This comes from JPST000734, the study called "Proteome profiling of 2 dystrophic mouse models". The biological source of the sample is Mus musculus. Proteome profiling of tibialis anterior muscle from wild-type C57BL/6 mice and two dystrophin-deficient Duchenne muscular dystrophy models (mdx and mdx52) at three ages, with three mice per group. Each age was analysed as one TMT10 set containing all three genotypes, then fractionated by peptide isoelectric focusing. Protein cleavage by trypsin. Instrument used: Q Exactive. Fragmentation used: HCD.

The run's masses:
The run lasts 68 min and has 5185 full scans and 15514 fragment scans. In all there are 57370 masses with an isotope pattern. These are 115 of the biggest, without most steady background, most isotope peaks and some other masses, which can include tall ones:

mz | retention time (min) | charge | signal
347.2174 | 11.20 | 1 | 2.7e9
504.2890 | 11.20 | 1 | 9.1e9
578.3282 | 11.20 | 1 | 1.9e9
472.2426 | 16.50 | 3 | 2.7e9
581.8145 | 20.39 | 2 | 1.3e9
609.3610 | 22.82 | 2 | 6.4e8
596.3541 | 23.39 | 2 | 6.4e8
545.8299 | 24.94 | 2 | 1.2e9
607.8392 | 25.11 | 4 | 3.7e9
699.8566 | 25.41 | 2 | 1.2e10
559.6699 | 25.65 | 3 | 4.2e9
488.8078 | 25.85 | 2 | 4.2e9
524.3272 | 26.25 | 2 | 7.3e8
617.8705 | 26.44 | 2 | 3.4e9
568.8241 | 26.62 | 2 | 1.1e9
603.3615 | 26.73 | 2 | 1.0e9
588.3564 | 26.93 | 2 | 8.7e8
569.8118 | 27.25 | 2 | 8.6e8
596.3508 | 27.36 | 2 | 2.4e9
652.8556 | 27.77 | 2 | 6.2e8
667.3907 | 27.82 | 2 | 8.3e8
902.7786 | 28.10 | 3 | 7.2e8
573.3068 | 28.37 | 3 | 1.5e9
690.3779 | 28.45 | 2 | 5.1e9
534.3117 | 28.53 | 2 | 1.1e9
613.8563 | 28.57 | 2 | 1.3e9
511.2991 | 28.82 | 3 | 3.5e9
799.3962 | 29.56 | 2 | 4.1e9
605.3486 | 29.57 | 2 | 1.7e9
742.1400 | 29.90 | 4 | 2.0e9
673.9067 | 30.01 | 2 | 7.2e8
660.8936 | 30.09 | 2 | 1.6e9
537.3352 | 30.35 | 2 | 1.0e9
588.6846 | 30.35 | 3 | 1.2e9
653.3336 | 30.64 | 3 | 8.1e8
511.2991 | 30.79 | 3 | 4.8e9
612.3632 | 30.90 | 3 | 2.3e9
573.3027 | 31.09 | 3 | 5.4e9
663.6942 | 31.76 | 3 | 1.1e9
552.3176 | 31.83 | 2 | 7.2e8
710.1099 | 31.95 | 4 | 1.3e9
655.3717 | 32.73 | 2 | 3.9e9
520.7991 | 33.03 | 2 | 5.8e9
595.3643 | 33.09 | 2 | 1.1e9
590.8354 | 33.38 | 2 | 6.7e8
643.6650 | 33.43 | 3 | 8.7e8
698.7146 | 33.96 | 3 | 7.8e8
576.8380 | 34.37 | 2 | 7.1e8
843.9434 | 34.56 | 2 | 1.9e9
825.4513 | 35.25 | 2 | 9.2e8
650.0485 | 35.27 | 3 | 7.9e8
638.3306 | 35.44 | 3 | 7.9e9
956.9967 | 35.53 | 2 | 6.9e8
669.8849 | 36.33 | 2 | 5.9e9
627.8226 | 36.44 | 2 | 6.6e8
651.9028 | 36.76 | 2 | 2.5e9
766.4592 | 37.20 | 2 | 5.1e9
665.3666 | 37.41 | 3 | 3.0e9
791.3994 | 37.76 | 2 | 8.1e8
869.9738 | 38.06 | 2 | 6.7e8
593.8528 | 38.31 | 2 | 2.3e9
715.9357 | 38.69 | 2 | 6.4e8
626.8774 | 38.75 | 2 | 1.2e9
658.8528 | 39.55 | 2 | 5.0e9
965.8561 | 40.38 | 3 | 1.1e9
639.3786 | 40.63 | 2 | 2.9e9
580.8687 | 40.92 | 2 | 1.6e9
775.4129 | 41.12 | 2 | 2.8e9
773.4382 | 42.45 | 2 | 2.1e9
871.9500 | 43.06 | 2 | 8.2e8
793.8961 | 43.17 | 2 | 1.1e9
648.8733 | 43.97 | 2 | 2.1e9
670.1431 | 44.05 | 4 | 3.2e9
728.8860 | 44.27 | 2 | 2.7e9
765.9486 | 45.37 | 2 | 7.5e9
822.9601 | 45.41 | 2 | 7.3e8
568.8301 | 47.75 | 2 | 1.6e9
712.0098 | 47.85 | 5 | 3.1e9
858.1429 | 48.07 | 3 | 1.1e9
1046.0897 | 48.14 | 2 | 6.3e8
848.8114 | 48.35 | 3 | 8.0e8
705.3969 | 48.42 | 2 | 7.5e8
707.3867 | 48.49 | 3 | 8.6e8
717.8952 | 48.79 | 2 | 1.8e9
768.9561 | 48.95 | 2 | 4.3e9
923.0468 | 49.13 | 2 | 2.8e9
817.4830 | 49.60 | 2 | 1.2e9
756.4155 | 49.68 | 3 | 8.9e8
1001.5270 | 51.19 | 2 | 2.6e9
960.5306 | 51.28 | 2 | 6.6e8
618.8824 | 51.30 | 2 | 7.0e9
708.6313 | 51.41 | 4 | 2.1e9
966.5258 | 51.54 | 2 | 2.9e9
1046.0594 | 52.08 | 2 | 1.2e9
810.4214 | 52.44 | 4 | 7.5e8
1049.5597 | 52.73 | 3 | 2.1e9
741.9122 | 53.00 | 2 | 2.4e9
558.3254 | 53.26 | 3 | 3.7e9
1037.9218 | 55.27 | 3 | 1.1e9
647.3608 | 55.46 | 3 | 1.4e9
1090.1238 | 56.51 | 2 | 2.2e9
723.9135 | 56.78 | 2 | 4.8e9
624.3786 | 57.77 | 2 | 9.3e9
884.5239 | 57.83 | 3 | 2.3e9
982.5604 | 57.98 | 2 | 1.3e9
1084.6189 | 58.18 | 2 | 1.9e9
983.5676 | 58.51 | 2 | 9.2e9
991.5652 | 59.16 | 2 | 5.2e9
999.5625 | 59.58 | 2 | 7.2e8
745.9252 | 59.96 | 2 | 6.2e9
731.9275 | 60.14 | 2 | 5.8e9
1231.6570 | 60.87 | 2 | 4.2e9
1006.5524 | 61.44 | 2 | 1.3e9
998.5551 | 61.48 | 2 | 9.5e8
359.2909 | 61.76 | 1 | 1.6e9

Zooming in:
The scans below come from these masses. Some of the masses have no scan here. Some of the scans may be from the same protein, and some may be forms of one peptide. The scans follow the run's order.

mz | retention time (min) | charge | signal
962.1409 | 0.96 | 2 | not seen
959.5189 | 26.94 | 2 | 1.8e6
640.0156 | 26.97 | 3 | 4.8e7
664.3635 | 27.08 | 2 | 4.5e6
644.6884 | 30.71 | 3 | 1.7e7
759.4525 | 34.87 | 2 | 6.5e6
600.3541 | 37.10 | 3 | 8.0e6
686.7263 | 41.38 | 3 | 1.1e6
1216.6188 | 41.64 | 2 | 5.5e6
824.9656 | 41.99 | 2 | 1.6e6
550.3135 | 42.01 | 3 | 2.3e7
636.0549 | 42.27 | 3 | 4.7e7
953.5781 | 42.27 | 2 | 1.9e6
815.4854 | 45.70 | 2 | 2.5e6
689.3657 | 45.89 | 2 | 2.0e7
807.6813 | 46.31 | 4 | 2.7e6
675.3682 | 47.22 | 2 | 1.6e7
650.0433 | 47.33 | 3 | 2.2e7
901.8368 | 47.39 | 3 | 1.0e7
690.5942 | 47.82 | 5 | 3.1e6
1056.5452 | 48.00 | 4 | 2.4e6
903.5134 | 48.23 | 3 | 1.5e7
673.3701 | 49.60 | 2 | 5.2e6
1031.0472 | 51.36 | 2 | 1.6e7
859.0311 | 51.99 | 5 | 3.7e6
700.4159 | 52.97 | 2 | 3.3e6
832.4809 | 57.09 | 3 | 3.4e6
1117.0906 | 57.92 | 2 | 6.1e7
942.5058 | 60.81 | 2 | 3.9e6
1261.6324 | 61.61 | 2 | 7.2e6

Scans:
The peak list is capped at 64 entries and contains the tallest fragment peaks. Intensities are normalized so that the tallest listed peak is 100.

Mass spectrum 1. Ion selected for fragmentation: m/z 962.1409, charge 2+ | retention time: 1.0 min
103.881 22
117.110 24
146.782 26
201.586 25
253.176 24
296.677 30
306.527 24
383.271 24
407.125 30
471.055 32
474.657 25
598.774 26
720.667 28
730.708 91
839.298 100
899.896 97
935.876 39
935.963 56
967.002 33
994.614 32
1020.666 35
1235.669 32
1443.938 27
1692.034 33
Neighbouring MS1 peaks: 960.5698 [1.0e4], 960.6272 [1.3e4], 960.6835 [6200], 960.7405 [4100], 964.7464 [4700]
Interpreted peaks: nothing assigned
Best hit: no reliable match

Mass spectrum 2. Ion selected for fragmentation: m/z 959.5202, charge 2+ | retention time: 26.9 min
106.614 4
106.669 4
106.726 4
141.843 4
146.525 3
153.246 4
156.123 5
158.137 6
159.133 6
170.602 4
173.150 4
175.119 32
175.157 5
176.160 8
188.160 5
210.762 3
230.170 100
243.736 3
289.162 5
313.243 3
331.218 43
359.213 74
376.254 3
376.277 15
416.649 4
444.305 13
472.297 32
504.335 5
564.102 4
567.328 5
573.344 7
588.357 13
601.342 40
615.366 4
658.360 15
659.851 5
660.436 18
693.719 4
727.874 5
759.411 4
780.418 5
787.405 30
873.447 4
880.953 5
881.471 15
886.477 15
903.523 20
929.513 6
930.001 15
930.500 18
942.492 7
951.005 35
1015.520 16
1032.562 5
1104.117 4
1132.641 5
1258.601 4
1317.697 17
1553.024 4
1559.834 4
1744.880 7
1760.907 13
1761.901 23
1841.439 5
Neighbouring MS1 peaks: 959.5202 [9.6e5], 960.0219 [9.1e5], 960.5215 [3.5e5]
Interpreted peaks:
ion	m/z
y1+ +R	175.12
y3+ +QK(+229.16)	660.44
y5+ +NE	903.52
y6+ +E	1032.56
y9+ +GEV	1317.70
y11+ +LE	1559.83
y11++	780.42
b1+ +(+229.16)-E	359.21
b2+ +L	472.30
b3+ +E	601.34
b4+ +G	658.36
b5+ +E	787.41
b6+ +V	886.48
b7+ +E	1015.52
b9+ +NE	1258.60
a1+	331.22
a2+	444.31
a3+	573.34
a5+	759.41
p-NH3++	951.01
EQK(+229.16) internal	615.37
intact tag	230.17
Best hit: (+229.16)-ELEGEVENEQK(+229.16)R
Conf.: 0.99
Could also be: nothing close

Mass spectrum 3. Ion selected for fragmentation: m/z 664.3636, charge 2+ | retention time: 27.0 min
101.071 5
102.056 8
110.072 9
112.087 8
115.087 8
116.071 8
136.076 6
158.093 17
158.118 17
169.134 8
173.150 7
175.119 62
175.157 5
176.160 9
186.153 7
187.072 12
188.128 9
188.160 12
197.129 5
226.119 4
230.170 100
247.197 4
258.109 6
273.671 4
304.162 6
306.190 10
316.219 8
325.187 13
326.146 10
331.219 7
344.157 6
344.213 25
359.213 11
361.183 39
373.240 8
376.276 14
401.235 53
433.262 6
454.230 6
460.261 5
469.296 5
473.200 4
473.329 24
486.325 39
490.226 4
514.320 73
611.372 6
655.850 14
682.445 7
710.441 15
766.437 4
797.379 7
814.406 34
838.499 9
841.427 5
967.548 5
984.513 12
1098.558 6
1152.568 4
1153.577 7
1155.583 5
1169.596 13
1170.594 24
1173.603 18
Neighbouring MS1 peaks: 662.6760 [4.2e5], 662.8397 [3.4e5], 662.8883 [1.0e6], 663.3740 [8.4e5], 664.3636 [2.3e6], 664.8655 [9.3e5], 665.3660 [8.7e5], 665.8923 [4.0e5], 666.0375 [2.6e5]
Interpreted peaks:
ion	m/z
y1+ +R	175.12
y2+ +E	304.16
y3+ +G	361.18
y4+ +E	490.23
y7+ +PVQ	814.41
y9+ +GL	984.51
b1+ +(+229.16)-N	344.21
b2+ +G	401.24
b3+ +L	514.32
b4+ +P	611.37
b5+ +V	710.44
b6+ +Q	838.50
b7+ +E	967.55
y1-NH3+	158.09
y3-NH3+	344.16
y4-NH3+	473.20
y7-NH3+	797.38
a1+	316.22
a2+	373.24
a3+	486.33
a5+	682.45
p-NH3++	655.85
PV-CO internal	169.13
EG internal	187.07
PV internal	197.13
QE internal	258.11
PVQ internal	325.19
PVQE internal	454.23
immonium Q	101.07
immonium E	102.06
immonium R-NH3	112.09
intact tag	230.17
Best hit: (+229.16)-NGLPVQEGER
Conf.: 0.99
Could also be: nothing close

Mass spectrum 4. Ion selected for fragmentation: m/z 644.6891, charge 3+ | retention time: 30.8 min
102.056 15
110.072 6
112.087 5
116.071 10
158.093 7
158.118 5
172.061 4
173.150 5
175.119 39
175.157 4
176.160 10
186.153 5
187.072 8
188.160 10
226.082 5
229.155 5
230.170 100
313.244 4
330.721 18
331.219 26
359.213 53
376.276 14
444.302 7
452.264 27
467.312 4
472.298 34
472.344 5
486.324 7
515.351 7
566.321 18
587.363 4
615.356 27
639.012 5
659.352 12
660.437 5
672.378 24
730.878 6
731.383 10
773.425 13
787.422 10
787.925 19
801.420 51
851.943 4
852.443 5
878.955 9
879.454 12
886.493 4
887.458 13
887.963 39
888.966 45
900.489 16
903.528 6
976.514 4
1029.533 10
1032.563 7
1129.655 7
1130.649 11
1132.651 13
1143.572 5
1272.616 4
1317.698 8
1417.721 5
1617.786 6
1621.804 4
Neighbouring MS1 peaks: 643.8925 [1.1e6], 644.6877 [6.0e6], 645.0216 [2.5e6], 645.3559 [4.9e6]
Compared with scan 2, the neutral mass is about 14.02 Da heavier. Shared peaks include that scan's b1+, b2+, y1+, y3+, y5+, y6+ and y9+. Shifted by that mass: scan 2's b3+ to 615.36, b4+ to 672.38, b5+ to 801.42, b6+ to 900.49, b7+ to 1029.53.
Interpreted peaks:
ion	m/z
y1+ +R	175.12
y3+ +QK(+229.16)	660.44
y3++	330.72
y5+ +NE	903.53
y5++	452.26
y6+ +E	1032.56
y7++ +V	566.32
y9+ +GE	1317.70
y9++	659.35
y10++ +E(+14.02)	730.88
y11++ +L	787.42
b1+ +(+229.16)-E	359.21
b2+ +L	472.30
b3+ +E(+14.02)	615.36
b4+ +G	672.38
b5+ +E	801.42
b6+ +V	900.49
b7+ +E	1029.53
b8+ +N	1143.57
b9+ +E	1272.62
y1-NH3+	158.09
y2-NH3+	515.35
y5-NH3+	886.49
a1+	331.22
a2+	444.30
a3+	587.36
a5+	773.43
p-NH3+++	639.01
GE internal	187.07
QK(+229.16) internal	486.32
immonium E	102.06
immonium R-NH3	112.09
intact tag	230.17
y10++ M+1	731.38
y11++ M+1	787.93
Best hit: (+229.16)-ELE(+14.02)GEVENEQK(+229.16)R
Conf.: 0.90
Could also be: nothing close

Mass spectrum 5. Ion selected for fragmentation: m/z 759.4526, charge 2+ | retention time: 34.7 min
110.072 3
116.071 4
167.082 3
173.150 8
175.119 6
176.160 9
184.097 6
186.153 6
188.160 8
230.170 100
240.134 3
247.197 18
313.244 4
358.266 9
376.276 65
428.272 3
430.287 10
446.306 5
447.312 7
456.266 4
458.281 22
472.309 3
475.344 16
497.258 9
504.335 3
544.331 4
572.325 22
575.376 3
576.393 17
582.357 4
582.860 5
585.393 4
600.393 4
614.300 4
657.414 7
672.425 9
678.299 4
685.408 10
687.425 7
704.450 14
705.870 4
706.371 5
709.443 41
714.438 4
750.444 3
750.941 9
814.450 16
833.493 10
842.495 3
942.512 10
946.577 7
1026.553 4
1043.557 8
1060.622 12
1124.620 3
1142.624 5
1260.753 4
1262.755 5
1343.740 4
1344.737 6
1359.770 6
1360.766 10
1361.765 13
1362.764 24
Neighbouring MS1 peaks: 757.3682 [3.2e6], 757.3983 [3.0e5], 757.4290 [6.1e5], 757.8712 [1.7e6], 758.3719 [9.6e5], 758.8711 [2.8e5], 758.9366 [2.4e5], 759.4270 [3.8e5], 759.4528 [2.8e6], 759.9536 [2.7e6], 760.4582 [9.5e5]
Interpreted peaks:
ion	m/z
y1+ +K(+229.16)	376.28
y2+ +V	475.34
y3+ +T	576.39
y4+ +Q	704.45
y5+ +E	833.49
y6+ +L	946.58
y7+ +N	1060.62
b1+ +(+229.16)-K(+100.02)	458.28
b2+ +N	572.33
b3+ +L	685.41
b4+ +E	814.45
b5+ +Q	942.51
b6+ +T	1043.56
b7+ +V	1142.62
y1-H2O+	358.27
y4-NH3+	687.43
b7-H2O+	1124.62
a1+	430.29
a2+	544.33
a3+	657.41
p-H2O++	750.44
p-NH3++	750.94
intact tag	230.17
Best hit: (+229.16)-K(+100.02)NLEQTVK(+229.16)
Conf.: 0.90
Could also be: nothing close

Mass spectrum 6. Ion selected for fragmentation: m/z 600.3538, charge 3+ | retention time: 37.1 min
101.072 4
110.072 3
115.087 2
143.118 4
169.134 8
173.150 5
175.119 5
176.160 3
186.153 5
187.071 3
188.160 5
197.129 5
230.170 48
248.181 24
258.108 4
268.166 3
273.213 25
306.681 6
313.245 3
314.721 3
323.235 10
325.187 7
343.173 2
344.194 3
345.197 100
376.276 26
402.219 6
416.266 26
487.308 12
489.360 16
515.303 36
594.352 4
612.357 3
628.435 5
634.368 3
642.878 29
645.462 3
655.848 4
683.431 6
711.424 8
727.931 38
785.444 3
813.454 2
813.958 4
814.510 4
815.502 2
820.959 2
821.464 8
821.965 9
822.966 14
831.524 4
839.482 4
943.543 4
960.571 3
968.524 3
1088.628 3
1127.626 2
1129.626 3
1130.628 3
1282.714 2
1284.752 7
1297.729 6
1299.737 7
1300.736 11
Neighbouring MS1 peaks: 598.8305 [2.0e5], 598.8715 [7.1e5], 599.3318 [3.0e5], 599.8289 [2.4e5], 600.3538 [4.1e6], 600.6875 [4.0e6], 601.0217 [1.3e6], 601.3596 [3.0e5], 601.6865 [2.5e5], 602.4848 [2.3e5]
Interpreted peaks:
ion	m/z
y1+ +K(+229.16)	376.28
y2+ +L	489.36
y3+ +R	645.46
y3++	323.24
y5+ +GE	831.52
y5++	416.27
y6+ +E	960.57
y7+ +Q	1088.63
y8++ +V	594.35
y9+ +P	1284.75
y9++	642.88
y11++ +GL	727.93
b1+ +(+229.16)-N(+0.98)	345.20
b2+ +G	402.22
b3+ +L	515.30
b4+ +P	612.36
b5+ +V	711.42
b6+ +Q	839.48
b7+ +E	968.52
b10++ +GER	655.85
y3-NH3+	628.44
y3-NH3++	314.72
y6-NH3+	943.54
y9-NH3++	634.37
a3+	487.31
a5+	683.43
PV-CO internal	169.13
EG internal	187.07
PV internal	197.13
QE internal	258.11
GLP internal	268.17
PVQ internal	325.19
GER internal	343.17
immonium Q	101.07
intact tag	230.17
Best hit: (+229.16)-N(+0.98)GLPVQEGERLK(+229.16)
Conf.: 0.99
Could also be: nothing close

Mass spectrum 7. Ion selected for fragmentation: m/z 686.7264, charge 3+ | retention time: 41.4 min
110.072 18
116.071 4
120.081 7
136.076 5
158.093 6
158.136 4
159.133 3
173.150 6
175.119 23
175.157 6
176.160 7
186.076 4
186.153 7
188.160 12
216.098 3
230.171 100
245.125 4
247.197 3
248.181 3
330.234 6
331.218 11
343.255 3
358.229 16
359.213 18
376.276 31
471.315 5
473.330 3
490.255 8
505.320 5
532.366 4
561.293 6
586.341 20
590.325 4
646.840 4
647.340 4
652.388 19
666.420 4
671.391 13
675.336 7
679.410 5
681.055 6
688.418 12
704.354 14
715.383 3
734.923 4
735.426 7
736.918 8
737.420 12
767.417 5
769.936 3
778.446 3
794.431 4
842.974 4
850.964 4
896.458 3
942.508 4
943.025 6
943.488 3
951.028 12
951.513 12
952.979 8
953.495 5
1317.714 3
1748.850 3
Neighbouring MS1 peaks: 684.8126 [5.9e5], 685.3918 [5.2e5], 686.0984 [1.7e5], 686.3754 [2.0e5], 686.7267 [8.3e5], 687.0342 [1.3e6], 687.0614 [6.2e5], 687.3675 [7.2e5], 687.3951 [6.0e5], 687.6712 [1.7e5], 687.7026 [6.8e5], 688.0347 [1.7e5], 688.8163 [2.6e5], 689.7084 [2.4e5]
Interpreted peaks:
ion	m/z
y1+ +R	175.12
y5+	590.33
y11++	736.92
y12++ +D	794.43
b1+ +(+229.16)-Q	358.23
b2+ +L	471.32
b3+ +D	586.34
b4+ +E	715.38
b9++	734.92
b10++ +S	778.45
y1-NH3+	158.09
y2-NH3+	245.13
a1+	330.23
p-NH3+++	681.06
intact tag	230.17
b9++ M+1	735.43
y11++ M+1	737.42
Best hit: (+229.16)-QLDEK(+229.16)D(-18.01)SLVSQLSR
Conf.: 0.50
Could also be: (+229.16)-QLDEK(+229.16)DS(-18.01)LVSQLSR 0.15; another sequence or form 0.35
The fragments leave the site open.

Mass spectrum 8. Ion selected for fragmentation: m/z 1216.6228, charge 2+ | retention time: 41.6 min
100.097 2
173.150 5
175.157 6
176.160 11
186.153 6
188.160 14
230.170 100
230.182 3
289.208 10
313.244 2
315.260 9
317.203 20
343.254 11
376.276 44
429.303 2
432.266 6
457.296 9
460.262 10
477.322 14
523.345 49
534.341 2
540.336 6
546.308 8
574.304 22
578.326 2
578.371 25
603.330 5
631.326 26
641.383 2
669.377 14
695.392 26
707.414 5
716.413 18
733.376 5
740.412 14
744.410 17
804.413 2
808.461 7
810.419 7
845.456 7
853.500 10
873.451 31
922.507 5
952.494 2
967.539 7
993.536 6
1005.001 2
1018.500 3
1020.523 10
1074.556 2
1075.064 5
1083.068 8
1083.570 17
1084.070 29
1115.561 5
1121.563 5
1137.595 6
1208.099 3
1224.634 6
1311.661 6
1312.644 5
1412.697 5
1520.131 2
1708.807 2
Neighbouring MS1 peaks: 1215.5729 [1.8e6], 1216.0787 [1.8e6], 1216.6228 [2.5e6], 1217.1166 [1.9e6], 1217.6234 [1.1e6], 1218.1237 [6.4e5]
Interpreted peaks:
ion	m/z
y1+ +K(+229.16)	376.28
y2+ +T	477.32
y3+ +T	578.37
y4+ +E	707.41
y5+ +T	808.46
y6+ +N	922.51
y7+ +A	993.54
y9+ +GS	1137.60
y10+ +S	1224.63
y11+ +S	1311.66
y12+ +T	1412.70
b1+ +(+229.16)-S	317.20
b2+ +E(+14.02)	460.26
b3+ +N	574.30
b4+ +G	631.33
b5+ +L	744.41
b6+ +E	873.45
b7+ +F	1020.52
b8+ +T	1121.56
a1+	289.21
a2+	432.27
a3+	546.31
a4+	603.33
a5+	716.41
a6+	845.46
p-NH3++	1208.10
intact tag	230.17
Best hit: (+229.16)-SE(+14.02)NGLEFTSSGSANTETTK(+229.16)
Conf.: 0.90
Could also be: nothing close

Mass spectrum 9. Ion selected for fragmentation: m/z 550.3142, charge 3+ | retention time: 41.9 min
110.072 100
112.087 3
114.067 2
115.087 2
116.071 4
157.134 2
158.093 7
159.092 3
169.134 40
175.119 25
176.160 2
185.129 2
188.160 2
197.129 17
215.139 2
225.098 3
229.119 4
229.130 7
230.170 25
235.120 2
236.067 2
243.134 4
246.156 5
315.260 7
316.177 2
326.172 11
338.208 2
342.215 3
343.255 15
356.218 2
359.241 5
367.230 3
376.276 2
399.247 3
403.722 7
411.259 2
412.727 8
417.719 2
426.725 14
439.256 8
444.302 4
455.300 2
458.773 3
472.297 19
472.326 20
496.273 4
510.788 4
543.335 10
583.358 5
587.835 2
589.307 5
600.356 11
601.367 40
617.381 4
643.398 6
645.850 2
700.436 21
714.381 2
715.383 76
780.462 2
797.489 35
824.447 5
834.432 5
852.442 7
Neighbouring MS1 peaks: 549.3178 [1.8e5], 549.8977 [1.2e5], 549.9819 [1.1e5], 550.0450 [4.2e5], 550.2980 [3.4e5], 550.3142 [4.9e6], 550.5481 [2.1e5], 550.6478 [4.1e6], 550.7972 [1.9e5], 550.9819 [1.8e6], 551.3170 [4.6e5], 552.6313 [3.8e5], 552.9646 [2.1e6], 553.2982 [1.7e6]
Interpreted peaks:
ion	m/z
y1+ +R	175.12
y2+ +A	246.16
y3+ +L	359.24
y4+ +L	472.33
y5+ +E	601.37
y6+ +V	700.44
y7+ +P	797.49
y7++	399.25
b1+ +(+229.16)-L	343.26
b2+ +E	472.30
b3+ +A	543.34
b4+ +G	600.36
b5+ +D	715.38
b6+ +H	852.44
b6++	426.73
b9++ +PVE	589.31
b10++ +L	645.85
y1-NH3+	158.09
y2-NH3+	229.13
y3-NH3+	342.22
y4-NH3+	455.30
y5-H2O+	583.36
y7-NH3+	780.46
y8-H2O++	458.77
b6-H2O+	834.43
b6-H2O++	417.72
a1+	315.26
a2+	444.30
a6+	824.45
LA-CO internal	157.13
PV-CO internal	169.13
LA internal	185.13
PV internal	197.13
EL-CO internal	215.14
VE internal	229.12
HP internal	235.12
EL internal	243.13
PVE internal	326.17
ELL-H2O internal	338.21
ELL internal	356.22
PVEL internal	439.26
immonium H	110.07
immonium R-NH3	112.09
intact tag	230.17
Best hit: (+229.16)-LEAGDHPVELLAR
Conf.: 0.99
Could also be: nothing close

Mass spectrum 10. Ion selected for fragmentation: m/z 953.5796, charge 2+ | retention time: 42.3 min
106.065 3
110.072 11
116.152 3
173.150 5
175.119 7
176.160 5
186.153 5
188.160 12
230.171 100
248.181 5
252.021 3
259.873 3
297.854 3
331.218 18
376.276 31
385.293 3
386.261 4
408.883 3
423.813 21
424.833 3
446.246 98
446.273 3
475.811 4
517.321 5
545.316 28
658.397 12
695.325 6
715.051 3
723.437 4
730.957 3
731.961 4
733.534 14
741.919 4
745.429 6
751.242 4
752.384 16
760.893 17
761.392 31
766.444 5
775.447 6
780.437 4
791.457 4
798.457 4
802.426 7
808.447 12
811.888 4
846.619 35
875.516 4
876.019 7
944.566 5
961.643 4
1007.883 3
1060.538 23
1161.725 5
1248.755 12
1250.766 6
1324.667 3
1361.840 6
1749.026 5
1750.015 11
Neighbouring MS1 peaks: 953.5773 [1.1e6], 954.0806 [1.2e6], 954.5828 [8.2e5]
Interpreted peaks:
ion	m/z
y1+ +K(+229.16)	376.28
y2+ +K(+229.16)	733.53
y3+ +I	846.62
y4+ +D	961.64
y6+ +AE	1161.73
y7+ +S	1248.76
y8+ +L	1361.84
y9++ +V	730.96
b1+ +(+229.16)-T	331.22
b2+ +D	446.25
b3+ +V	545.32
b4+ +L	658.40
b5+ +S	745.43
b8+ +AED	1060.54
b6-H2O+	798.46
a3+	517.32
p-H2O++	944.57
intact tag	230.17
Best hit: (+229.16)-TDVLSAEDIK(+229.16)K(+229.16)
Conf.: 0.99
Could also be: nothing close

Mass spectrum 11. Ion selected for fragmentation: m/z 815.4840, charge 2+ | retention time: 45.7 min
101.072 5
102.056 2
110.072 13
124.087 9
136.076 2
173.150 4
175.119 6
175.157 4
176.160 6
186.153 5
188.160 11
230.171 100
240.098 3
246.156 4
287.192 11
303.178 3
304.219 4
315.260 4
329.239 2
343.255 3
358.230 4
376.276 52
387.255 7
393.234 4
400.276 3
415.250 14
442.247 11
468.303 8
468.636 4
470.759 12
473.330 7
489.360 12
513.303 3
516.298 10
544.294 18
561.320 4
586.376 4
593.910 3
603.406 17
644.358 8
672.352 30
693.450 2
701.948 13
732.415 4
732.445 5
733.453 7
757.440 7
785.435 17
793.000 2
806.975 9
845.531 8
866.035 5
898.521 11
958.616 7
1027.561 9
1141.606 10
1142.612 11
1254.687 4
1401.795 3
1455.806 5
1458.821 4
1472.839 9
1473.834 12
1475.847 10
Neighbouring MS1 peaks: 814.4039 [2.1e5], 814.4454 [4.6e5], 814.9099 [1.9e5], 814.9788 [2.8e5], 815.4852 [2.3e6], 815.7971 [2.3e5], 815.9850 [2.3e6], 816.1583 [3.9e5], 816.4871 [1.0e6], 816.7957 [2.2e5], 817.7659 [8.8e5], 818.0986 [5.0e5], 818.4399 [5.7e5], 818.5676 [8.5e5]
Interpreted peaks:
ion	m/z
y1+ +K(+229.16)	376.28
y2+ +I	489.36
y3+ +N	603.41
y4+ +E	732.45
y5+ +L	845.53
y6+ +L	958.62
b1+ +(+229.16)-G	287.19
b2+ +Q	415.25
b3+ +E	544.29
b4+ +Q	672.35
b5+ +L	785.44
b6+ +L	898.52
b7+ +E	1027.56
b8+ +N	1141.61
b9+ +I	1254.69
y3-NH3+	586.38
a2+	387.26
a3+	516.30
a4+	644.36
a5+	757.44
p-NH3++	806.98
immonium Q	101.07
immonium E	102.06
intact tag	230.17
b8+ M+1	1142.61
Best hit: (+229.16)-GQEQLLENIK(+229.16)
Conf.: 0.99
Could also be: nothing close

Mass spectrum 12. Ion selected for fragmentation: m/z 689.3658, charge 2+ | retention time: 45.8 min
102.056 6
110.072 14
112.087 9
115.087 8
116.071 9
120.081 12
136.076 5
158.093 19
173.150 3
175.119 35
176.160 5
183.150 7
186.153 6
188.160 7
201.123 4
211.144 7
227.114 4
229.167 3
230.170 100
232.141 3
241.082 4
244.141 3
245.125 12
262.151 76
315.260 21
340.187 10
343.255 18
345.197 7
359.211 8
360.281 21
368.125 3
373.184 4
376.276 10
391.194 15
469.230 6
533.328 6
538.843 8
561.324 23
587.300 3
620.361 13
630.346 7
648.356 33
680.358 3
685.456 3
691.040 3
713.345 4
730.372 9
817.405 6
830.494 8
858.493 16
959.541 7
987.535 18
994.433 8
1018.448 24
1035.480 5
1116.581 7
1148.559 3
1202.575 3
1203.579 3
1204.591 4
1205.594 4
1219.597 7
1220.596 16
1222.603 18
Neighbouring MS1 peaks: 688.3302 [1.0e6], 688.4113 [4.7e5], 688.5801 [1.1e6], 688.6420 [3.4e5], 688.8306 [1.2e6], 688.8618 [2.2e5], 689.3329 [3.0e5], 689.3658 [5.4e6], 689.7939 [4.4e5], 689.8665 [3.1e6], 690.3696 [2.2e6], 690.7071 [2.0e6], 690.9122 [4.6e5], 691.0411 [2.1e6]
Interpreted peaks:
ion	m/z
y1+ +R	175.12
y2+ +S	262.15
y3+ +E	391.19
y6+ +PLE	730.37
y7+ +S	817.41
y8+ +W(+31.99)	1035.48
b1+ +(+229.16)-I	343.26
b2+ +W(+31.99)	561.32
b3+ +S	648.36
b5+ +PL	858.49
b6+ +E	987.54
b7+ +E	1116.58
y1-NH3+	158.09
y2-H2O+	244.14
y2-NH3+	245.13
y3-H2O+	373.18
y6-NH3+	713.35
y8-NH3+	1018.45
b3-H2O+	630.35
a1+	315.26
a2+	533.33
a3+	620.36
a5+	830.49
a6+	959.54
p-H2O++	680.36
PL-CO internal	183.15
PL internal	211.14
PLE internal	340.19
PLEE internal	469.23
immonium E	102.06
immonium R-NH3	112.09
intact tag	230.17
Best hit: (+229.16)-IW(+31.99)SPLEESR
Conf.: 0.90
Could also be: nothing close

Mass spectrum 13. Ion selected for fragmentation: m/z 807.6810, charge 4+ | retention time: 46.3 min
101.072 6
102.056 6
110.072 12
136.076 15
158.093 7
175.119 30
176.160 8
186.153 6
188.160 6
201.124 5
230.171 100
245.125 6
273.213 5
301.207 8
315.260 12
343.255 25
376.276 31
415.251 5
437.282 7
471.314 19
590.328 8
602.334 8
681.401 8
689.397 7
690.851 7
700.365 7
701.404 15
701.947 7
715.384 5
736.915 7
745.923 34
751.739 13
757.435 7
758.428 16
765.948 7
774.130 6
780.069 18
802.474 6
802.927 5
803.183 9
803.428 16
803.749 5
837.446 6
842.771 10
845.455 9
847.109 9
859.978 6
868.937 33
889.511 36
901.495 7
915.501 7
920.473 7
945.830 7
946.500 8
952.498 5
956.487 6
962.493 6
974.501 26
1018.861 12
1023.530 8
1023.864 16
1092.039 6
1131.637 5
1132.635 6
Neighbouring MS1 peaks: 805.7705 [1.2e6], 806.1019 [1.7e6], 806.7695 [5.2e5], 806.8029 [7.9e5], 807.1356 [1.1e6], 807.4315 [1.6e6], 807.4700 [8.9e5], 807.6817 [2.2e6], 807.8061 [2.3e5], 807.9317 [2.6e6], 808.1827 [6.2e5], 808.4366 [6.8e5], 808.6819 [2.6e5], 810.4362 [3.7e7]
Interpreted peaks:
ion	m/z
y1+ +R	175.12
y5+	590.33
y6+ +V	689.40
y7+ +L	802.47
y8+ +S	889.51
y10++ +K(+229.16)D	681.40
y11++ +E	745.92
y13++ +LD	859.98
y17+++	751.74
y20+++ +SGE	842.77
b1+ +(+229.16)-L	343.26
b2+ +Q	471.31
b4+ +TE	701.40
b6+ +SG	845.46
b7+ +E	974.50
b10++ +YSR	690.85
b13++ +QLD	868.94
b16+++ +EK(+229.16)D	780.07
y1-NH3+	158.09
y2-NH3+	245.13
y11-H2O++	736.92
y14-NH3++	915.50
b7-H2O+	956.49
a1+	315.26
a7+	946.50
p-H2O++++	802.93
SL internal	201.12
DEK(+229.16) internal	602.33
immonium Q	101.07
immonium E	102.06
immonium Y	136.08
intact tag	230.17
p-H2O++++ M+1	803.18
p-H2O++++ M+2	803.43
Best hit: (+229.16)-LQTESGEYSRQLDEK(+229.16)DSLVSQLSR with an M+1 precursor
Conf.: 0.98
Could also be: nothing close

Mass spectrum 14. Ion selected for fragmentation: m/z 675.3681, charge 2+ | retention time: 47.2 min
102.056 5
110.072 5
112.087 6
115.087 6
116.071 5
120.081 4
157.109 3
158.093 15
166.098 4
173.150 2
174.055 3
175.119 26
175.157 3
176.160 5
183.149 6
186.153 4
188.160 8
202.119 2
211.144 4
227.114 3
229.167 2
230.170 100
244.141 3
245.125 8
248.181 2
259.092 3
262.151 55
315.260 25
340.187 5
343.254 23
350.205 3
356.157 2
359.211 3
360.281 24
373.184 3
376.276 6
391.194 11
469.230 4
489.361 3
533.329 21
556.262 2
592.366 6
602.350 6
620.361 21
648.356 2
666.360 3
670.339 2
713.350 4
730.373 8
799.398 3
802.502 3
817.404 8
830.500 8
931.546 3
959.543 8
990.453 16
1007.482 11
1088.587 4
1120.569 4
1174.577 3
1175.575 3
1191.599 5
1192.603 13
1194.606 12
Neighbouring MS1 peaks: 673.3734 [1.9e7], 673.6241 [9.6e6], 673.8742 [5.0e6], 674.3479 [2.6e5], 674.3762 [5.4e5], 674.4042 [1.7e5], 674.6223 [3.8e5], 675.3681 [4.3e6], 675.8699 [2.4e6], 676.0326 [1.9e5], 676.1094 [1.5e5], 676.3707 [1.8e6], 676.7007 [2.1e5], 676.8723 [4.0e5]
Compared with scan 12, this peptide measures about 28.00 Da lighter. Recurring here: scan 12's b1+, y1+, y2+, y3+, y6+ and y7+. Moved by the same mass: scan 12's b2+ to 533.33, b3+ to 620.36, b5+ to 830.50, b6+ to 959.54, b7+ to 1088.59.
Interpreted peaks:
ion	m/z
y1+ +R	175.12
y2+ +S	262.15
y3+ +E	391.19
y6+ +PLE	730.37
y7+ +S	817.40
y8+ +W(+3.99)	1007.48
b1+ +(+229.16)-I	343.25
b2+ +W(+3.99)	533.33
b3+ +S	620.36
b5+ +PL	830.50
b6+ +E	959.54
b7+ +E	1088.59
y1-H2O+	157.11
y1-NH3+	158.09
y2-H2O+	244.14
y2-NH3+	245.13
y3-H2O+	373.18
y6-NH3+	713.35
y7-H2O+	799.40
y8-NH3+	990.45
b3-H2O+	602.35
a1+	315.26
a3+	592.37
a5+	802.50
a6+	931.55
p-H2O++	666.36
PL-CO internal	183.15
PL internal	211.14
EE internal	259.09
PLE internal	340.19
PLEE internal	469.23
PLEES internal	556.26
immonium E	102.06
immonium R-NH3	112.09
intact tag	230.17
Best hit: (+229.16)-IW(+3.99)SPLEESR
Conf.: 0.90
Could also be: nothing close

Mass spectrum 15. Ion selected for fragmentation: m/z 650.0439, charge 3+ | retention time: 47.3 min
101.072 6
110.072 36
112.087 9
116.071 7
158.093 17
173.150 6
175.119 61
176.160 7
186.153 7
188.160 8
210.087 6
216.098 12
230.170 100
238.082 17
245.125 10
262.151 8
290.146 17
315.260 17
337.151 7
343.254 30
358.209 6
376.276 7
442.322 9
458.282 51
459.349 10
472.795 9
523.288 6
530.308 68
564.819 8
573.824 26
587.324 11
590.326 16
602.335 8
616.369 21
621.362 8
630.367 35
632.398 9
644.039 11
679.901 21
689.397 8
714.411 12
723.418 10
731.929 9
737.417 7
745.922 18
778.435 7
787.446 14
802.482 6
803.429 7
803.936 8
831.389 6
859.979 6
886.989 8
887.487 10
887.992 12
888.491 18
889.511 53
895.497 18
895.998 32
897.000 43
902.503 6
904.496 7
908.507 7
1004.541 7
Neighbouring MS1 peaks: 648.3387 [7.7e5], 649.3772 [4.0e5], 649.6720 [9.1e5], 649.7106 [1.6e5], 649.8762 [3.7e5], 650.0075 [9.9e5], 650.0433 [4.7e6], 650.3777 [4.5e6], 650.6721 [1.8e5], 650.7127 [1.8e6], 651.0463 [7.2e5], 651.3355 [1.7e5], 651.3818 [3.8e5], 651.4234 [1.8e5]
Interpreted peaks:
ion	m/z
y1+ +R	175.12
y2+ +S	262.15
y5+ +SQL	590.33
y6+ +V	689.40
y7+ +L	802.48
y8+ +S	889.51
y9+ +D	1004.54
y11++ +EK(+229.16)	745.92
y12++ +D	803.43
b1+ +(+229.16)-L	343.25
b2+ +D	458.28
b3+ +E	587.32
b4++ +K(+229.16)	472.80
b5++ +D	530.31
b6++ +S	573.82
b7++ +L	630.37
b8++ +V	679.90
b9++ +S	723.42
b10++ +Q	787.45
y1-NH3+	158.09
y2-NH3+	245.13
y3-NH3+	358.21
b6-H2O++	564.82
b7-H2O++	621.36
b9-H2O++	714.41
b10-H2O++	778.44
a1+	315.26
p-H2O+++	644.04
SQ internal	216.10
DEK(+229.16) internal	602.34
immonium Q	101.07
immonium R-NH3	112.09
intact tag	230.17
y12++ M+1	803.94
Best hit: (+229.16)-LDEK(+229.16)DSLVSQLSR
Conf.: 0.99
Could also be: nothing close

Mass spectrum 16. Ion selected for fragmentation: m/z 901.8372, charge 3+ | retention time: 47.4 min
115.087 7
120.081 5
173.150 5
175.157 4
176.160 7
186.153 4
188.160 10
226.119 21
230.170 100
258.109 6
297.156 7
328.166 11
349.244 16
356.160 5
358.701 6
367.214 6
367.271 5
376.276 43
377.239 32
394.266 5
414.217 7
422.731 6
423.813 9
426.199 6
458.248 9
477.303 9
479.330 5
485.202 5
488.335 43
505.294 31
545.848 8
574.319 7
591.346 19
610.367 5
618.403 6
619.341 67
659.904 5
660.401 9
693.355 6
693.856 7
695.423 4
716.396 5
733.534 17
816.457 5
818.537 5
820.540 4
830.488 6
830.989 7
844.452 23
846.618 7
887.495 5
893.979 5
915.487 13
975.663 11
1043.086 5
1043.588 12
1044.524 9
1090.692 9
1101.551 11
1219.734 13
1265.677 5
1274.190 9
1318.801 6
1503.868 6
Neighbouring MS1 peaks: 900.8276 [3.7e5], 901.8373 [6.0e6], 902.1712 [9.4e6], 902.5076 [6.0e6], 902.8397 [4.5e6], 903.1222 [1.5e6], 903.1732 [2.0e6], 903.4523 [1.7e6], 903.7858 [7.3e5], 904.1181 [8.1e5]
Interpreted peaks:
ion	m/z
y1+ +K(+229.16)	376.28
y2+ +K(+229.16)	733.53
y2++	367.27
y3+ +I	846.62
y3++	423.81
y4+ +E	975.66
y4++	488.34
y5+ +D	1090.69
y5++	545.85
y6+ +E	1219.73
y6++	610.37
y7+ +V	1318.80
y7++	659.90
y8++ +A	695.42
y9+ +N	1503.87
y11++ +GV	830.49
y15++	1043.09
b1+ +(+229.16)-F	377.24
b2+ +Q	505.29
b3+ +N	619.34
b4+ +P	716.40
b5+ +Q	844.45
b6+ +A	915.49
b7+ +E	1044.52
b8+ +G	1101.55
y4-H2O++	479.33
a1+	349.24
a2+	477.30
a3+	591.35
a5+	816.46
a6+	887.50
PQ internal	226.12
AEG internal	258.11
PQA internal	297.16
PQAE internal	426.20
immonium F	120.08
intact tag	230.17
y11++ M+1	830.99
y15++ M+1	1043.59
Best hit: (+229.16)-FQNPQAEGVNAVEDEIK(+229.16)K(+229.16)
Conf.: 0.99
Could also be: nothing close

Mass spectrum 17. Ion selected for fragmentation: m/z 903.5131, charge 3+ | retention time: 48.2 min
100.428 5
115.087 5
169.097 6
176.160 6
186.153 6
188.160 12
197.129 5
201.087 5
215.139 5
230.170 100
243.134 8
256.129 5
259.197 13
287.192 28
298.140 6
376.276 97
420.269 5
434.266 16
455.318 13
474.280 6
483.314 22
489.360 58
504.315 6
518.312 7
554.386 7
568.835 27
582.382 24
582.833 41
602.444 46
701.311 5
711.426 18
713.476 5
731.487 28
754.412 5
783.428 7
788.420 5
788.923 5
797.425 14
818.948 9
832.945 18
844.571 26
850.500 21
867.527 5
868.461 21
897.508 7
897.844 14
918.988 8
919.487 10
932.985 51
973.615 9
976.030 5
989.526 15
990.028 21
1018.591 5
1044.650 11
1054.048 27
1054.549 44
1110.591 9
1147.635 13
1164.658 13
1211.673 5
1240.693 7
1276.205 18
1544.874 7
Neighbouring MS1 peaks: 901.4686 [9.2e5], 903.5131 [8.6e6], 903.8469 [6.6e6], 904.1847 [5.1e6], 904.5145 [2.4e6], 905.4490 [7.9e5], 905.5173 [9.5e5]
Interpreted peaks:
ion	m/z
y1+ +K(+229.16)	376.28
y2+ +L	489.36
y3+ +L	602.44
y4+ +E	731.49
y5+ +L	844.57
y6+ +E	973.62
y7+ +A	1044.65
y13+	1544.87
y21++	1211.67
b1+ +(+229.16)-G	287.19
b3+ +PV	483.31
b4+ +V	582.38
b5+ +E	711.43
b6+ +R	867.53
b6++	434.27
b8++ +PA	518.31
b9+ +E	1164.66
b9++	582.83
b14++	797.43
b15++ +A	832.95
b16++ +A	868.46
b17++ +E	932.99
b18++ +L	989.53
b19++ +E	1054.05
b20++ +L	1110.59
y4-H2O+	713.48
b6-NH3+	850.50
b7-NH3++	474.28
b8-NH3+	1018.59
b9-NH3+	1147.64
b14-H2O++	788.42
a1+	259.20
a3+	455.32
a4+	554.39
p-H2O+++	897.51
p-NH3+++	897.84
PA internal	169.10
PV internal	197.13
AE internal	201.09
EL-CO internal	215.14
EL internal	243.13
PGT internal	256.13
PAE internal	298.14
intact tag	230.17
b14-H2O++ M+1	788.92
b18++ M+1	990.03
b19++ M+1	1054.55
Best hit: (+229.16)-GPVVERPAEPGTSSAAELELLK(+229.16)
Conf.: 0.99
Could also be: nothing close

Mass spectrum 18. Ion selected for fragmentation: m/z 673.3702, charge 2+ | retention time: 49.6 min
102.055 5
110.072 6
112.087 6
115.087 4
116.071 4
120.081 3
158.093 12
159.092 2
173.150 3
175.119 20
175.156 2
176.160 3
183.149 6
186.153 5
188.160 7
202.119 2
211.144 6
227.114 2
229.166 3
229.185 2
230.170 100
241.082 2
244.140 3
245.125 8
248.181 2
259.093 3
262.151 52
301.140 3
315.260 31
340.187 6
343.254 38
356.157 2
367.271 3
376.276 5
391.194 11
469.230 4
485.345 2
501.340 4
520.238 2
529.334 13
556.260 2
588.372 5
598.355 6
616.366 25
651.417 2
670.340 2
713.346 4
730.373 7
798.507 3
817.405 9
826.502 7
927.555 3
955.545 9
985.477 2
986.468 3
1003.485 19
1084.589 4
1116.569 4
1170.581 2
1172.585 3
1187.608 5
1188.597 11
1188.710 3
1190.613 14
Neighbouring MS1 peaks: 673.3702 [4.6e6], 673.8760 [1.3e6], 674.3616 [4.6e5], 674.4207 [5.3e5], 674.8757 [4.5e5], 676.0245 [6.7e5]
Compared with scan 14, this peptide measures about 4.00 Da lighter. The peaks in common include scan 14's b1+, y1+, y2+, y3+, y6+ and y7+. Shifted by that mass: scan 14's b2+ to 529.33, b3+ to 616.37, b5+ to 826.50, b6+ to 955.55, b7+ to 1084.59.
Interpreted peaks:
ion	m/z
y1+ +R	175.12
y2+ +S	262.15
y3+ +E	391.19
y4+ +E	520.24
y6+ +PL	730.37
y7+ +S	817.41
y8+ +W	1003.49
b1+ +(+229.16)-I	343.25
b2+ +W	529.33
b3+ +S	616.37
b5+ +PL	826.50
b6+ +E	955.55
b7+ +E	1084.59
y1-NH3+	158.09
y2-H2O+	244.14
y2-NH3+	245.13
y6-NH3+	713.35
y8-H2O+	985.48
b3-H2O+	598.36
a1+	315.26
a2+	501.34
a3+	588.37
a5+	798.51
a6+	927.56
PL-CO internal	183.15
PL internal	211.14
EE-H2O internal	241.08
EE internal	259.09
PLE internal	340.19
PLEE internal	469.23
PLEES internal	556.26
immonium E	102.06
immonium R-NH3	112.09
immonium W	159.09
intact tag	230.17
Best hit: (+229.16)-IWSPLEESR
Conf.: 0.99
Could also be: nothing close

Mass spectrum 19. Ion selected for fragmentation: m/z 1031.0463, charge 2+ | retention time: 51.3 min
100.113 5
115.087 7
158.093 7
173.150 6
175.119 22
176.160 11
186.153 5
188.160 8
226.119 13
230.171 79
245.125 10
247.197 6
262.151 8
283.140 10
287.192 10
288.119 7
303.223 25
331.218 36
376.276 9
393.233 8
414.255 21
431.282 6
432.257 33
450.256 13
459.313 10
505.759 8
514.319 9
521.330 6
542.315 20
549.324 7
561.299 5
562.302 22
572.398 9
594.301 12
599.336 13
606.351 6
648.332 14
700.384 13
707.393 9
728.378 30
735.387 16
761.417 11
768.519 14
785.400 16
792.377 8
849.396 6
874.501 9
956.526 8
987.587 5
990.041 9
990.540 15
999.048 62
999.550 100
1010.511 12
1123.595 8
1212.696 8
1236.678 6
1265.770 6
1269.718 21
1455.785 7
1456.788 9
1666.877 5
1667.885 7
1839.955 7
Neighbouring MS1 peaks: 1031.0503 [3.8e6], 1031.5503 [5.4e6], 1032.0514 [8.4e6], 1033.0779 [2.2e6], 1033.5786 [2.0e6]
Interpreted peaks:
ion	m/z
y1+ +R	175.12
y2+ +S	262.15
y4+ +AV	432.26
y5+ +E	561.30
y6+ +S	648.33
y7+ +L	761.42
y8+ +L	874.50
y9+ +L	987.59
y11+ +PQ	1212.70
y12+ +G	1269.72
y14+ +GE	1455.79
b1+ +(+229.16)-T	331.22
b5+	792.38
b6+ +G	849.40
y1-NH3+	158.09
y2-NH3+	245.13
y10-H2O++	549.32
y16-CH4SO+	1666.88
b2-CH4SO+	414.26
b3-CH4SO+	542.32
b4-CH4SO+	599.34
b5-CH4SO+	728.38
b6-CH4SO+	785.40
b8-CH4SO+	1010.51
b9-CH4SO+	1123.60
b10-CH4SO+	1236.68
a1+	303.22
a2+	450.26
p-CH4SO++	999.05
GPQ internal	283.14
SEA internal	288.12
intact tag	230.17
p-CH4SO++ M+1	999.55
y14+ M+1	1456.79
y16-CH4SO+ M+1	1667.89
Best hit: (+229.16)-TM(+15.99)QGEGPQLLLSEAVSR
Conf.: 0.99
Could also be: nothing close

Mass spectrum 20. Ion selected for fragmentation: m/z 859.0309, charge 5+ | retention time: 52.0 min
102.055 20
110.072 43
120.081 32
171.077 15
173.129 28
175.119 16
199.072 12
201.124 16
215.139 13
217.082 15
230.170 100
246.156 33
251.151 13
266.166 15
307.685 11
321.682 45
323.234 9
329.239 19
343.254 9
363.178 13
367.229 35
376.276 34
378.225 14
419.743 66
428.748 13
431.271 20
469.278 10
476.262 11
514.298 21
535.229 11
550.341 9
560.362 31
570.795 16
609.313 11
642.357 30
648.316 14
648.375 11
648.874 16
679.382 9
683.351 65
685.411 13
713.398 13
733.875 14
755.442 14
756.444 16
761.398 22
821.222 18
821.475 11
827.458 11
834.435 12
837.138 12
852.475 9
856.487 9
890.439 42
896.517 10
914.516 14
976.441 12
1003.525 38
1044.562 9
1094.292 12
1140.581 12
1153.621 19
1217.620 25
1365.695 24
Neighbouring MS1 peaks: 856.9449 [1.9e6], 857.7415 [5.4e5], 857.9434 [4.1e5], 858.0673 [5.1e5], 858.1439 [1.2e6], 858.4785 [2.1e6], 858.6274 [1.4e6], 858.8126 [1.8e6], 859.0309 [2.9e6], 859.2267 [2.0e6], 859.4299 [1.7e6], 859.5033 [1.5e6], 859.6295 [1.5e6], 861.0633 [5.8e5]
Interpreted peaks:
ion	m/z
y1+ +R	175.12
y2+ +A	246.16
y4+ +C(+57.02)E	535.23
y5+ +L	648.32
y6+ +L	761.40
y7+ +E	890.44
y8+ +L	1003.53
y9+ +H	1140.58
y9++	570.80
y12+ +PGA	1365.70
y12++	683.35
y13++ +T	733.88
b1+ +(+229.16)-H	367.23
b2+ +F	514.30
b3+ +Q	642.36
b3++	321.68
b4+ +L	755.44
b4++	378.23
b5+ +T	856.49
b5++	428.75
b8+ +VM(+15.99)D	1217.62
b8++	609.31
b5-H2O++	419.74
b6-H2O++	469.28
b8-CH4SO+	1153.62
TV-CO internal	173.13
ES-H2O internal	199.07
TV internal	201.12
LT internal	215.14
ES internal	217.08
HI internal	251.15
PGAH internal	363.18
PGAHL internal	476.26
immonium E	102.06
immonium H	110.07
immonium F	120.08
intact tag	230.17
b4+ M+1	756.44
Best hit: (+229.16)-HFQLTVM(+15.99)DPPHIEESGETSELSLTPGAHLELLC(+57.02)EAR with an M+2 precursor
Conf.: 0.90
Could also be: nothing close

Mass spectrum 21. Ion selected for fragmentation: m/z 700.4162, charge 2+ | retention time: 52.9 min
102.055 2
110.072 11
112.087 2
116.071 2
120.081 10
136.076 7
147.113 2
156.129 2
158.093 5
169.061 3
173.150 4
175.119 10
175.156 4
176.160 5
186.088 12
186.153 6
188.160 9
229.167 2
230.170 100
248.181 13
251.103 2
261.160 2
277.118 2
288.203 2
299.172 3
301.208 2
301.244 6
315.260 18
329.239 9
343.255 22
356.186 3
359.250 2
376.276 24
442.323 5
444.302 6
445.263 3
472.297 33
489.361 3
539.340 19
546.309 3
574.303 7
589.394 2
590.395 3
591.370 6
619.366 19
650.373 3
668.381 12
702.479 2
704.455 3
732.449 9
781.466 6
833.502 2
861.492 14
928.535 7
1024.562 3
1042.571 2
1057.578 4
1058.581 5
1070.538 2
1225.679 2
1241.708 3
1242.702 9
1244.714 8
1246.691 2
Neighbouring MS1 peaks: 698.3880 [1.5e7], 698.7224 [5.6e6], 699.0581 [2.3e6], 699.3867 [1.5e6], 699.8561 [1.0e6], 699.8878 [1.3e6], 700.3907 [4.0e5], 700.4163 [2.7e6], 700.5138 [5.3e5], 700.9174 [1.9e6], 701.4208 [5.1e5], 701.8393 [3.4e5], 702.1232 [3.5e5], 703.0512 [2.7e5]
Interpreted peaks:
ion	m/z
y1+ +K(+229.16)	376.28
y2+ +Y	539.34
y3+ +E	668.38
y4+ +I	781.47
y5+ +F	928.54
y6+ +E	1057.58
b1+ +(+229.16)-L	343.26
b2+ +E	472.30
b3+ +F	619.37
b4+ +I	732.45
b5+ +E	861.49
b6+ +Y	1024.56
y1-NH3+	359.25
y3-H2O+	650.37
a1+	315.26
a2+	444.30
a3+	591.37
a4+	704.46
a5+	833.50
FI internal	261.16
EF internal	277.12
immonium E	102.06
immonium F	120.08
immonium Y	136.08
intact tag	230.17
y6+ M+1	1058.58
Best hit: (+229.16)-LEFIEYK(+229.16)
Conf.: 0.99
Could also be: nothing close

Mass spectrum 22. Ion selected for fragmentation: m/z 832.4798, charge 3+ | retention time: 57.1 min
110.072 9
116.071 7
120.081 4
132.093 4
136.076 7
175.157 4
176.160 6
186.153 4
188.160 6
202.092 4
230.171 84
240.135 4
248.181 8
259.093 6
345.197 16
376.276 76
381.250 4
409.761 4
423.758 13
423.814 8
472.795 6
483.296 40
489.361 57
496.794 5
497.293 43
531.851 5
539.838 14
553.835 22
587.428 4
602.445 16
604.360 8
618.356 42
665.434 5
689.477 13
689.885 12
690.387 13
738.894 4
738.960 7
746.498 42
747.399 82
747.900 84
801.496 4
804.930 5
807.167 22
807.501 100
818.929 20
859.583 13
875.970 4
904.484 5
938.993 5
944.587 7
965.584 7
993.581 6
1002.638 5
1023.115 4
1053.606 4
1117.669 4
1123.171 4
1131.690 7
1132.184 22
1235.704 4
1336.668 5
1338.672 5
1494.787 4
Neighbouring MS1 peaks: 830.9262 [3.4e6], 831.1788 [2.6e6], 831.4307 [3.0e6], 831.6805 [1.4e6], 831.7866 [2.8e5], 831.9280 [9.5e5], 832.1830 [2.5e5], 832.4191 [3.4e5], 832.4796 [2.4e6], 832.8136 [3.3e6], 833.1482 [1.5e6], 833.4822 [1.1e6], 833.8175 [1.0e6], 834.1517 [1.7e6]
Interpreted peaks:
ion	m/z
y1+ +K(+229.16)	376.28
y2+ +L	489.36
y3+ +I	602.45
y4+ +S	689.48
y5+ +G	746.50
y6+ +L	859.58
y7+ +E(+14.02)	1002.64
y8+ +D	1117.67
b1+ +(+229.16)-D	345.20
b4++ +K(+229.16)SG	423.76
b5+ +F	993.58
b5++	497.29
b6++ +I	553.84
b7+ +E	1235.70
b7++	618.36
b8++ +E(+14.02)	689.89
b9++ +D	747.40
b10++ +E(+14.02)	818.93
b13-NH3++	938.99
a5+	965.58
E(+14.02)D internal	259.09
immonium F	120.08
intact tag	230.17
b8++ M+1	690.39
b9++ M+1	747.90
Best hit: (+229.16)-DK(+229.16)SGFIEE(+14.02)DE(+14.02)LGSILK(+229.16)
Conf.: 0.90
Could also be: nothing close

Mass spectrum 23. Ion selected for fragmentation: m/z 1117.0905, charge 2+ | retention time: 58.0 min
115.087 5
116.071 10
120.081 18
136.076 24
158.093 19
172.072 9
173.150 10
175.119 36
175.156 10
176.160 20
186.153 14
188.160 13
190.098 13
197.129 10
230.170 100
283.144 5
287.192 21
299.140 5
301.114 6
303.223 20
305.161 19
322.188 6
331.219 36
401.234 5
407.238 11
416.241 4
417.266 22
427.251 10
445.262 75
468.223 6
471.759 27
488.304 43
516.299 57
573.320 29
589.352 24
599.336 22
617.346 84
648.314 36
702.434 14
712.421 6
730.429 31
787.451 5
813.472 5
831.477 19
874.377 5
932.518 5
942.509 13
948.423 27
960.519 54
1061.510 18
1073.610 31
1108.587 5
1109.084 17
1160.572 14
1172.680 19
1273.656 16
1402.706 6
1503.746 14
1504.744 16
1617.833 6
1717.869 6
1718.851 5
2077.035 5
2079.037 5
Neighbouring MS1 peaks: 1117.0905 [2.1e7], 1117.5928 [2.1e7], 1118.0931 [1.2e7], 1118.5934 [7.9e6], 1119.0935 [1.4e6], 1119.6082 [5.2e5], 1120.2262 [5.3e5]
Interpreted peaks:
ion	m/z
y1+ +R	175.12
y2+ +F	322.19
y4+ +YY	648.31
y7+ +GNE	948.42
y8+ +I	1061.51
y9+ +V	1160.57
y10+ +L	1273.66
y11+ +E	1402.71
y12+ +T	1503.75
y14+ +TI	1717.87
b1+ +(+229.16)-T	331.22
b2+ +N	445.26
b3+ +A	516.30
b4+ +T	617.35
b5+ +I	730.43
b6+ +T	831.48
b7+ +E	960.52
b8+ +L	1073.61
b9+ +V	1172.68
y1-NH3+	158.09
y2-NH3+	305.16
y3-NH3+	468.22
y6-NH3+	874.38
b2-H2O+	427.25
b4-H2O+	599.34
b5-H2O+	712.42
b6-H2O+	813.47
b7-H2O+	942.51
a1+	303.22
a2+	417.27
a3+	488.30
a4+	589.35
a5+	702.43
p-NH3++	1108.59
GN internal	172.07
GNE internal	301.11
immonium F	120.08
immonium Y	136.08
intact tag	230.17
y12+ M+1	1504.74
Best hit: (+229.16)-TNATITELVIGNEYYFR
Conf.: 0.99
Could also be: nothing close

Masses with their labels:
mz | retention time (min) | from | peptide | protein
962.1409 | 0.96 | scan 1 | unknown | -
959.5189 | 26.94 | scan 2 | (+229.16)-ELEGEVENEQK(+229.16)R | Myh1 (or a close relative)
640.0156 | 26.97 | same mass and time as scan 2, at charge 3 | (+229.16)-ELEGEVENEQK(+229.16)R | Myh1 (or a close relative)
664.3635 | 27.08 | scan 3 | (+229.16)-NGLPVQEGER | Mybpc1
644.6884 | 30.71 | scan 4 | (+229.16)-ELE(+14.02)GEVENEQK(+229.16)R | Myh1 (or a close relative)
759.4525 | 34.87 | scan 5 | (+229.16)-K(+100.02)NLEQTVK(+229.16) | Myh1 (or a close relative)
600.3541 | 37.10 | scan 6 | (+229.16)-N(+0.98)GLPVQEGERLK(+229.16) | Mybpc1
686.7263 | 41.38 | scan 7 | (+229.16)-QLDEK(+229.16)D(-18.01)SLVSQLSR (uncertain) | Myh1, if the peptide is right
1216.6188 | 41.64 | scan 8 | (+229.16)-SE(+14.02)NGLEFTSSGSANTETTK(+229.16) | Vdac1
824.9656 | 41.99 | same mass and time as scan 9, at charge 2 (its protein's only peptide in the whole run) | (+229.16)-LEAGDHPVELLAR | Sparc (rests on one peptide)
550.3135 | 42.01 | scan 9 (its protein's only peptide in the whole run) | (+229.16)-LEAGDHPVELLAR | Sparc (rests on one peptide)
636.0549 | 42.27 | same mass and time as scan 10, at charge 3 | (+229.16)-TDVLSAEDIK(+229.16)K(+229.16) | Pvalb
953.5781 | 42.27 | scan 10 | (+229.16)-TDVLSAEDIK(+229.16)K(+229.16) | Pvalb
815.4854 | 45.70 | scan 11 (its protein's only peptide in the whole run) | (+229.16)-GQEQLLENIK(+229.16) | Hsf1 (rests on one peptide)
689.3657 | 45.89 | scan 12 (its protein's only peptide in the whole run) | (+229.16)-IW(+31.99)SPLEESR | Dcaf6 (rests on one peptide)
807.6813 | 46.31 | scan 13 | (+229.16)-LQTESGEYSRQLDEK(+229.16)DSLVSQLSR with an M+1 precursor | Myh1
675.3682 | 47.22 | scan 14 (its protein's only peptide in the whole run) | (+229.16)-IW(+3.99)SPLEESR | Dcaf6 (rests on one peptide)
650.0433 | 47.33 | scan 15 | (+229.16)-LDEK(+229.16)DSLVSQLSR | Myh1
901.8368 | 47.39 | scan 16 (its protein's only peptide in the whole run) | (+229.16)-FQNPQAEGVNAVEDEIK(+229.16)K(+229.16) | Aak1 (rests on one peptide)
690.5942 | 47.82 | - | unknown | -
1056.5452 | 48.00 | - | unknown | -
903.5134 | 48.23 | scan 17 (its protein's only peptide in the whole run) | (+229.16)-GPVVERPAEPGTSSAAELELLK(+229.16) | Pm20d2 (rests on one peptide)
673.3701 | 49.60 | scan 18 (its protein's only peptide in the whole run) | (+229.16)-IWSPLEESR | Dcaf6 (rests on one peptide)
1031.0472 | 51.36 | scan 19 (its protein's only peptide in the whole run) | (+229.16)-TM(+15.99)QGEGPQLLLSEAVSR | Bag6 (rests on one peptide)
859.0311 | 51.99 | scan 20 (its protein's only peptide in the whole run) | (+229.16)-HFQLTVM(+15.99)DPPHIEESGETSELSLTPGAHLELLC(+57.02)EAR with an M+2 precursor | Hmcn2 (rests on one peptide)
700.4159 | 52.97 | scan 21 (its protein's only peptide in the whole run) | (+229.16)-LEFIEYK(+229.16) | Dtx3l (rests on one peptide)
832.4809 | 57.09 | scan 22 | (+229.16)-DK(+229.16)SGFIEE(+14.02)DE(+14.02)LGSILK(+229.16) | Pvalb
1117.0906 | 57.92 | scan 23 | (+229.16)-TNATITELVIGNEYYFR | Mybpc1
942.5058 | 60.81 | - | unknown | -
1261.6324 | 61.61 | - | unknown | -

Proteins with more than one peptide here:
- Scans 2, 4, 5, 13 and 15: 4 peptides of Myosin-1 (Myh1, Q5SX40). These scans cover residues 1287-1310, 1791-1798 and 1828-1839 of its 1942 residues. 2 of the peptides could also come from a close relative. Scan 7 may belong here too.
- Scans 3, 6 and 23: 3 peptides of Myosin-binding protein C, slow-type (Mybpc1, Q6P6L5). These scans cover residues 468-479 and 971-987 of its 1124 residues.
- Scans 10 and 22: 2 peptides of Parvalbumin alpha (Pvalb, P32848). These scans cover residues 4-14 and 54-69 of its 110 residues.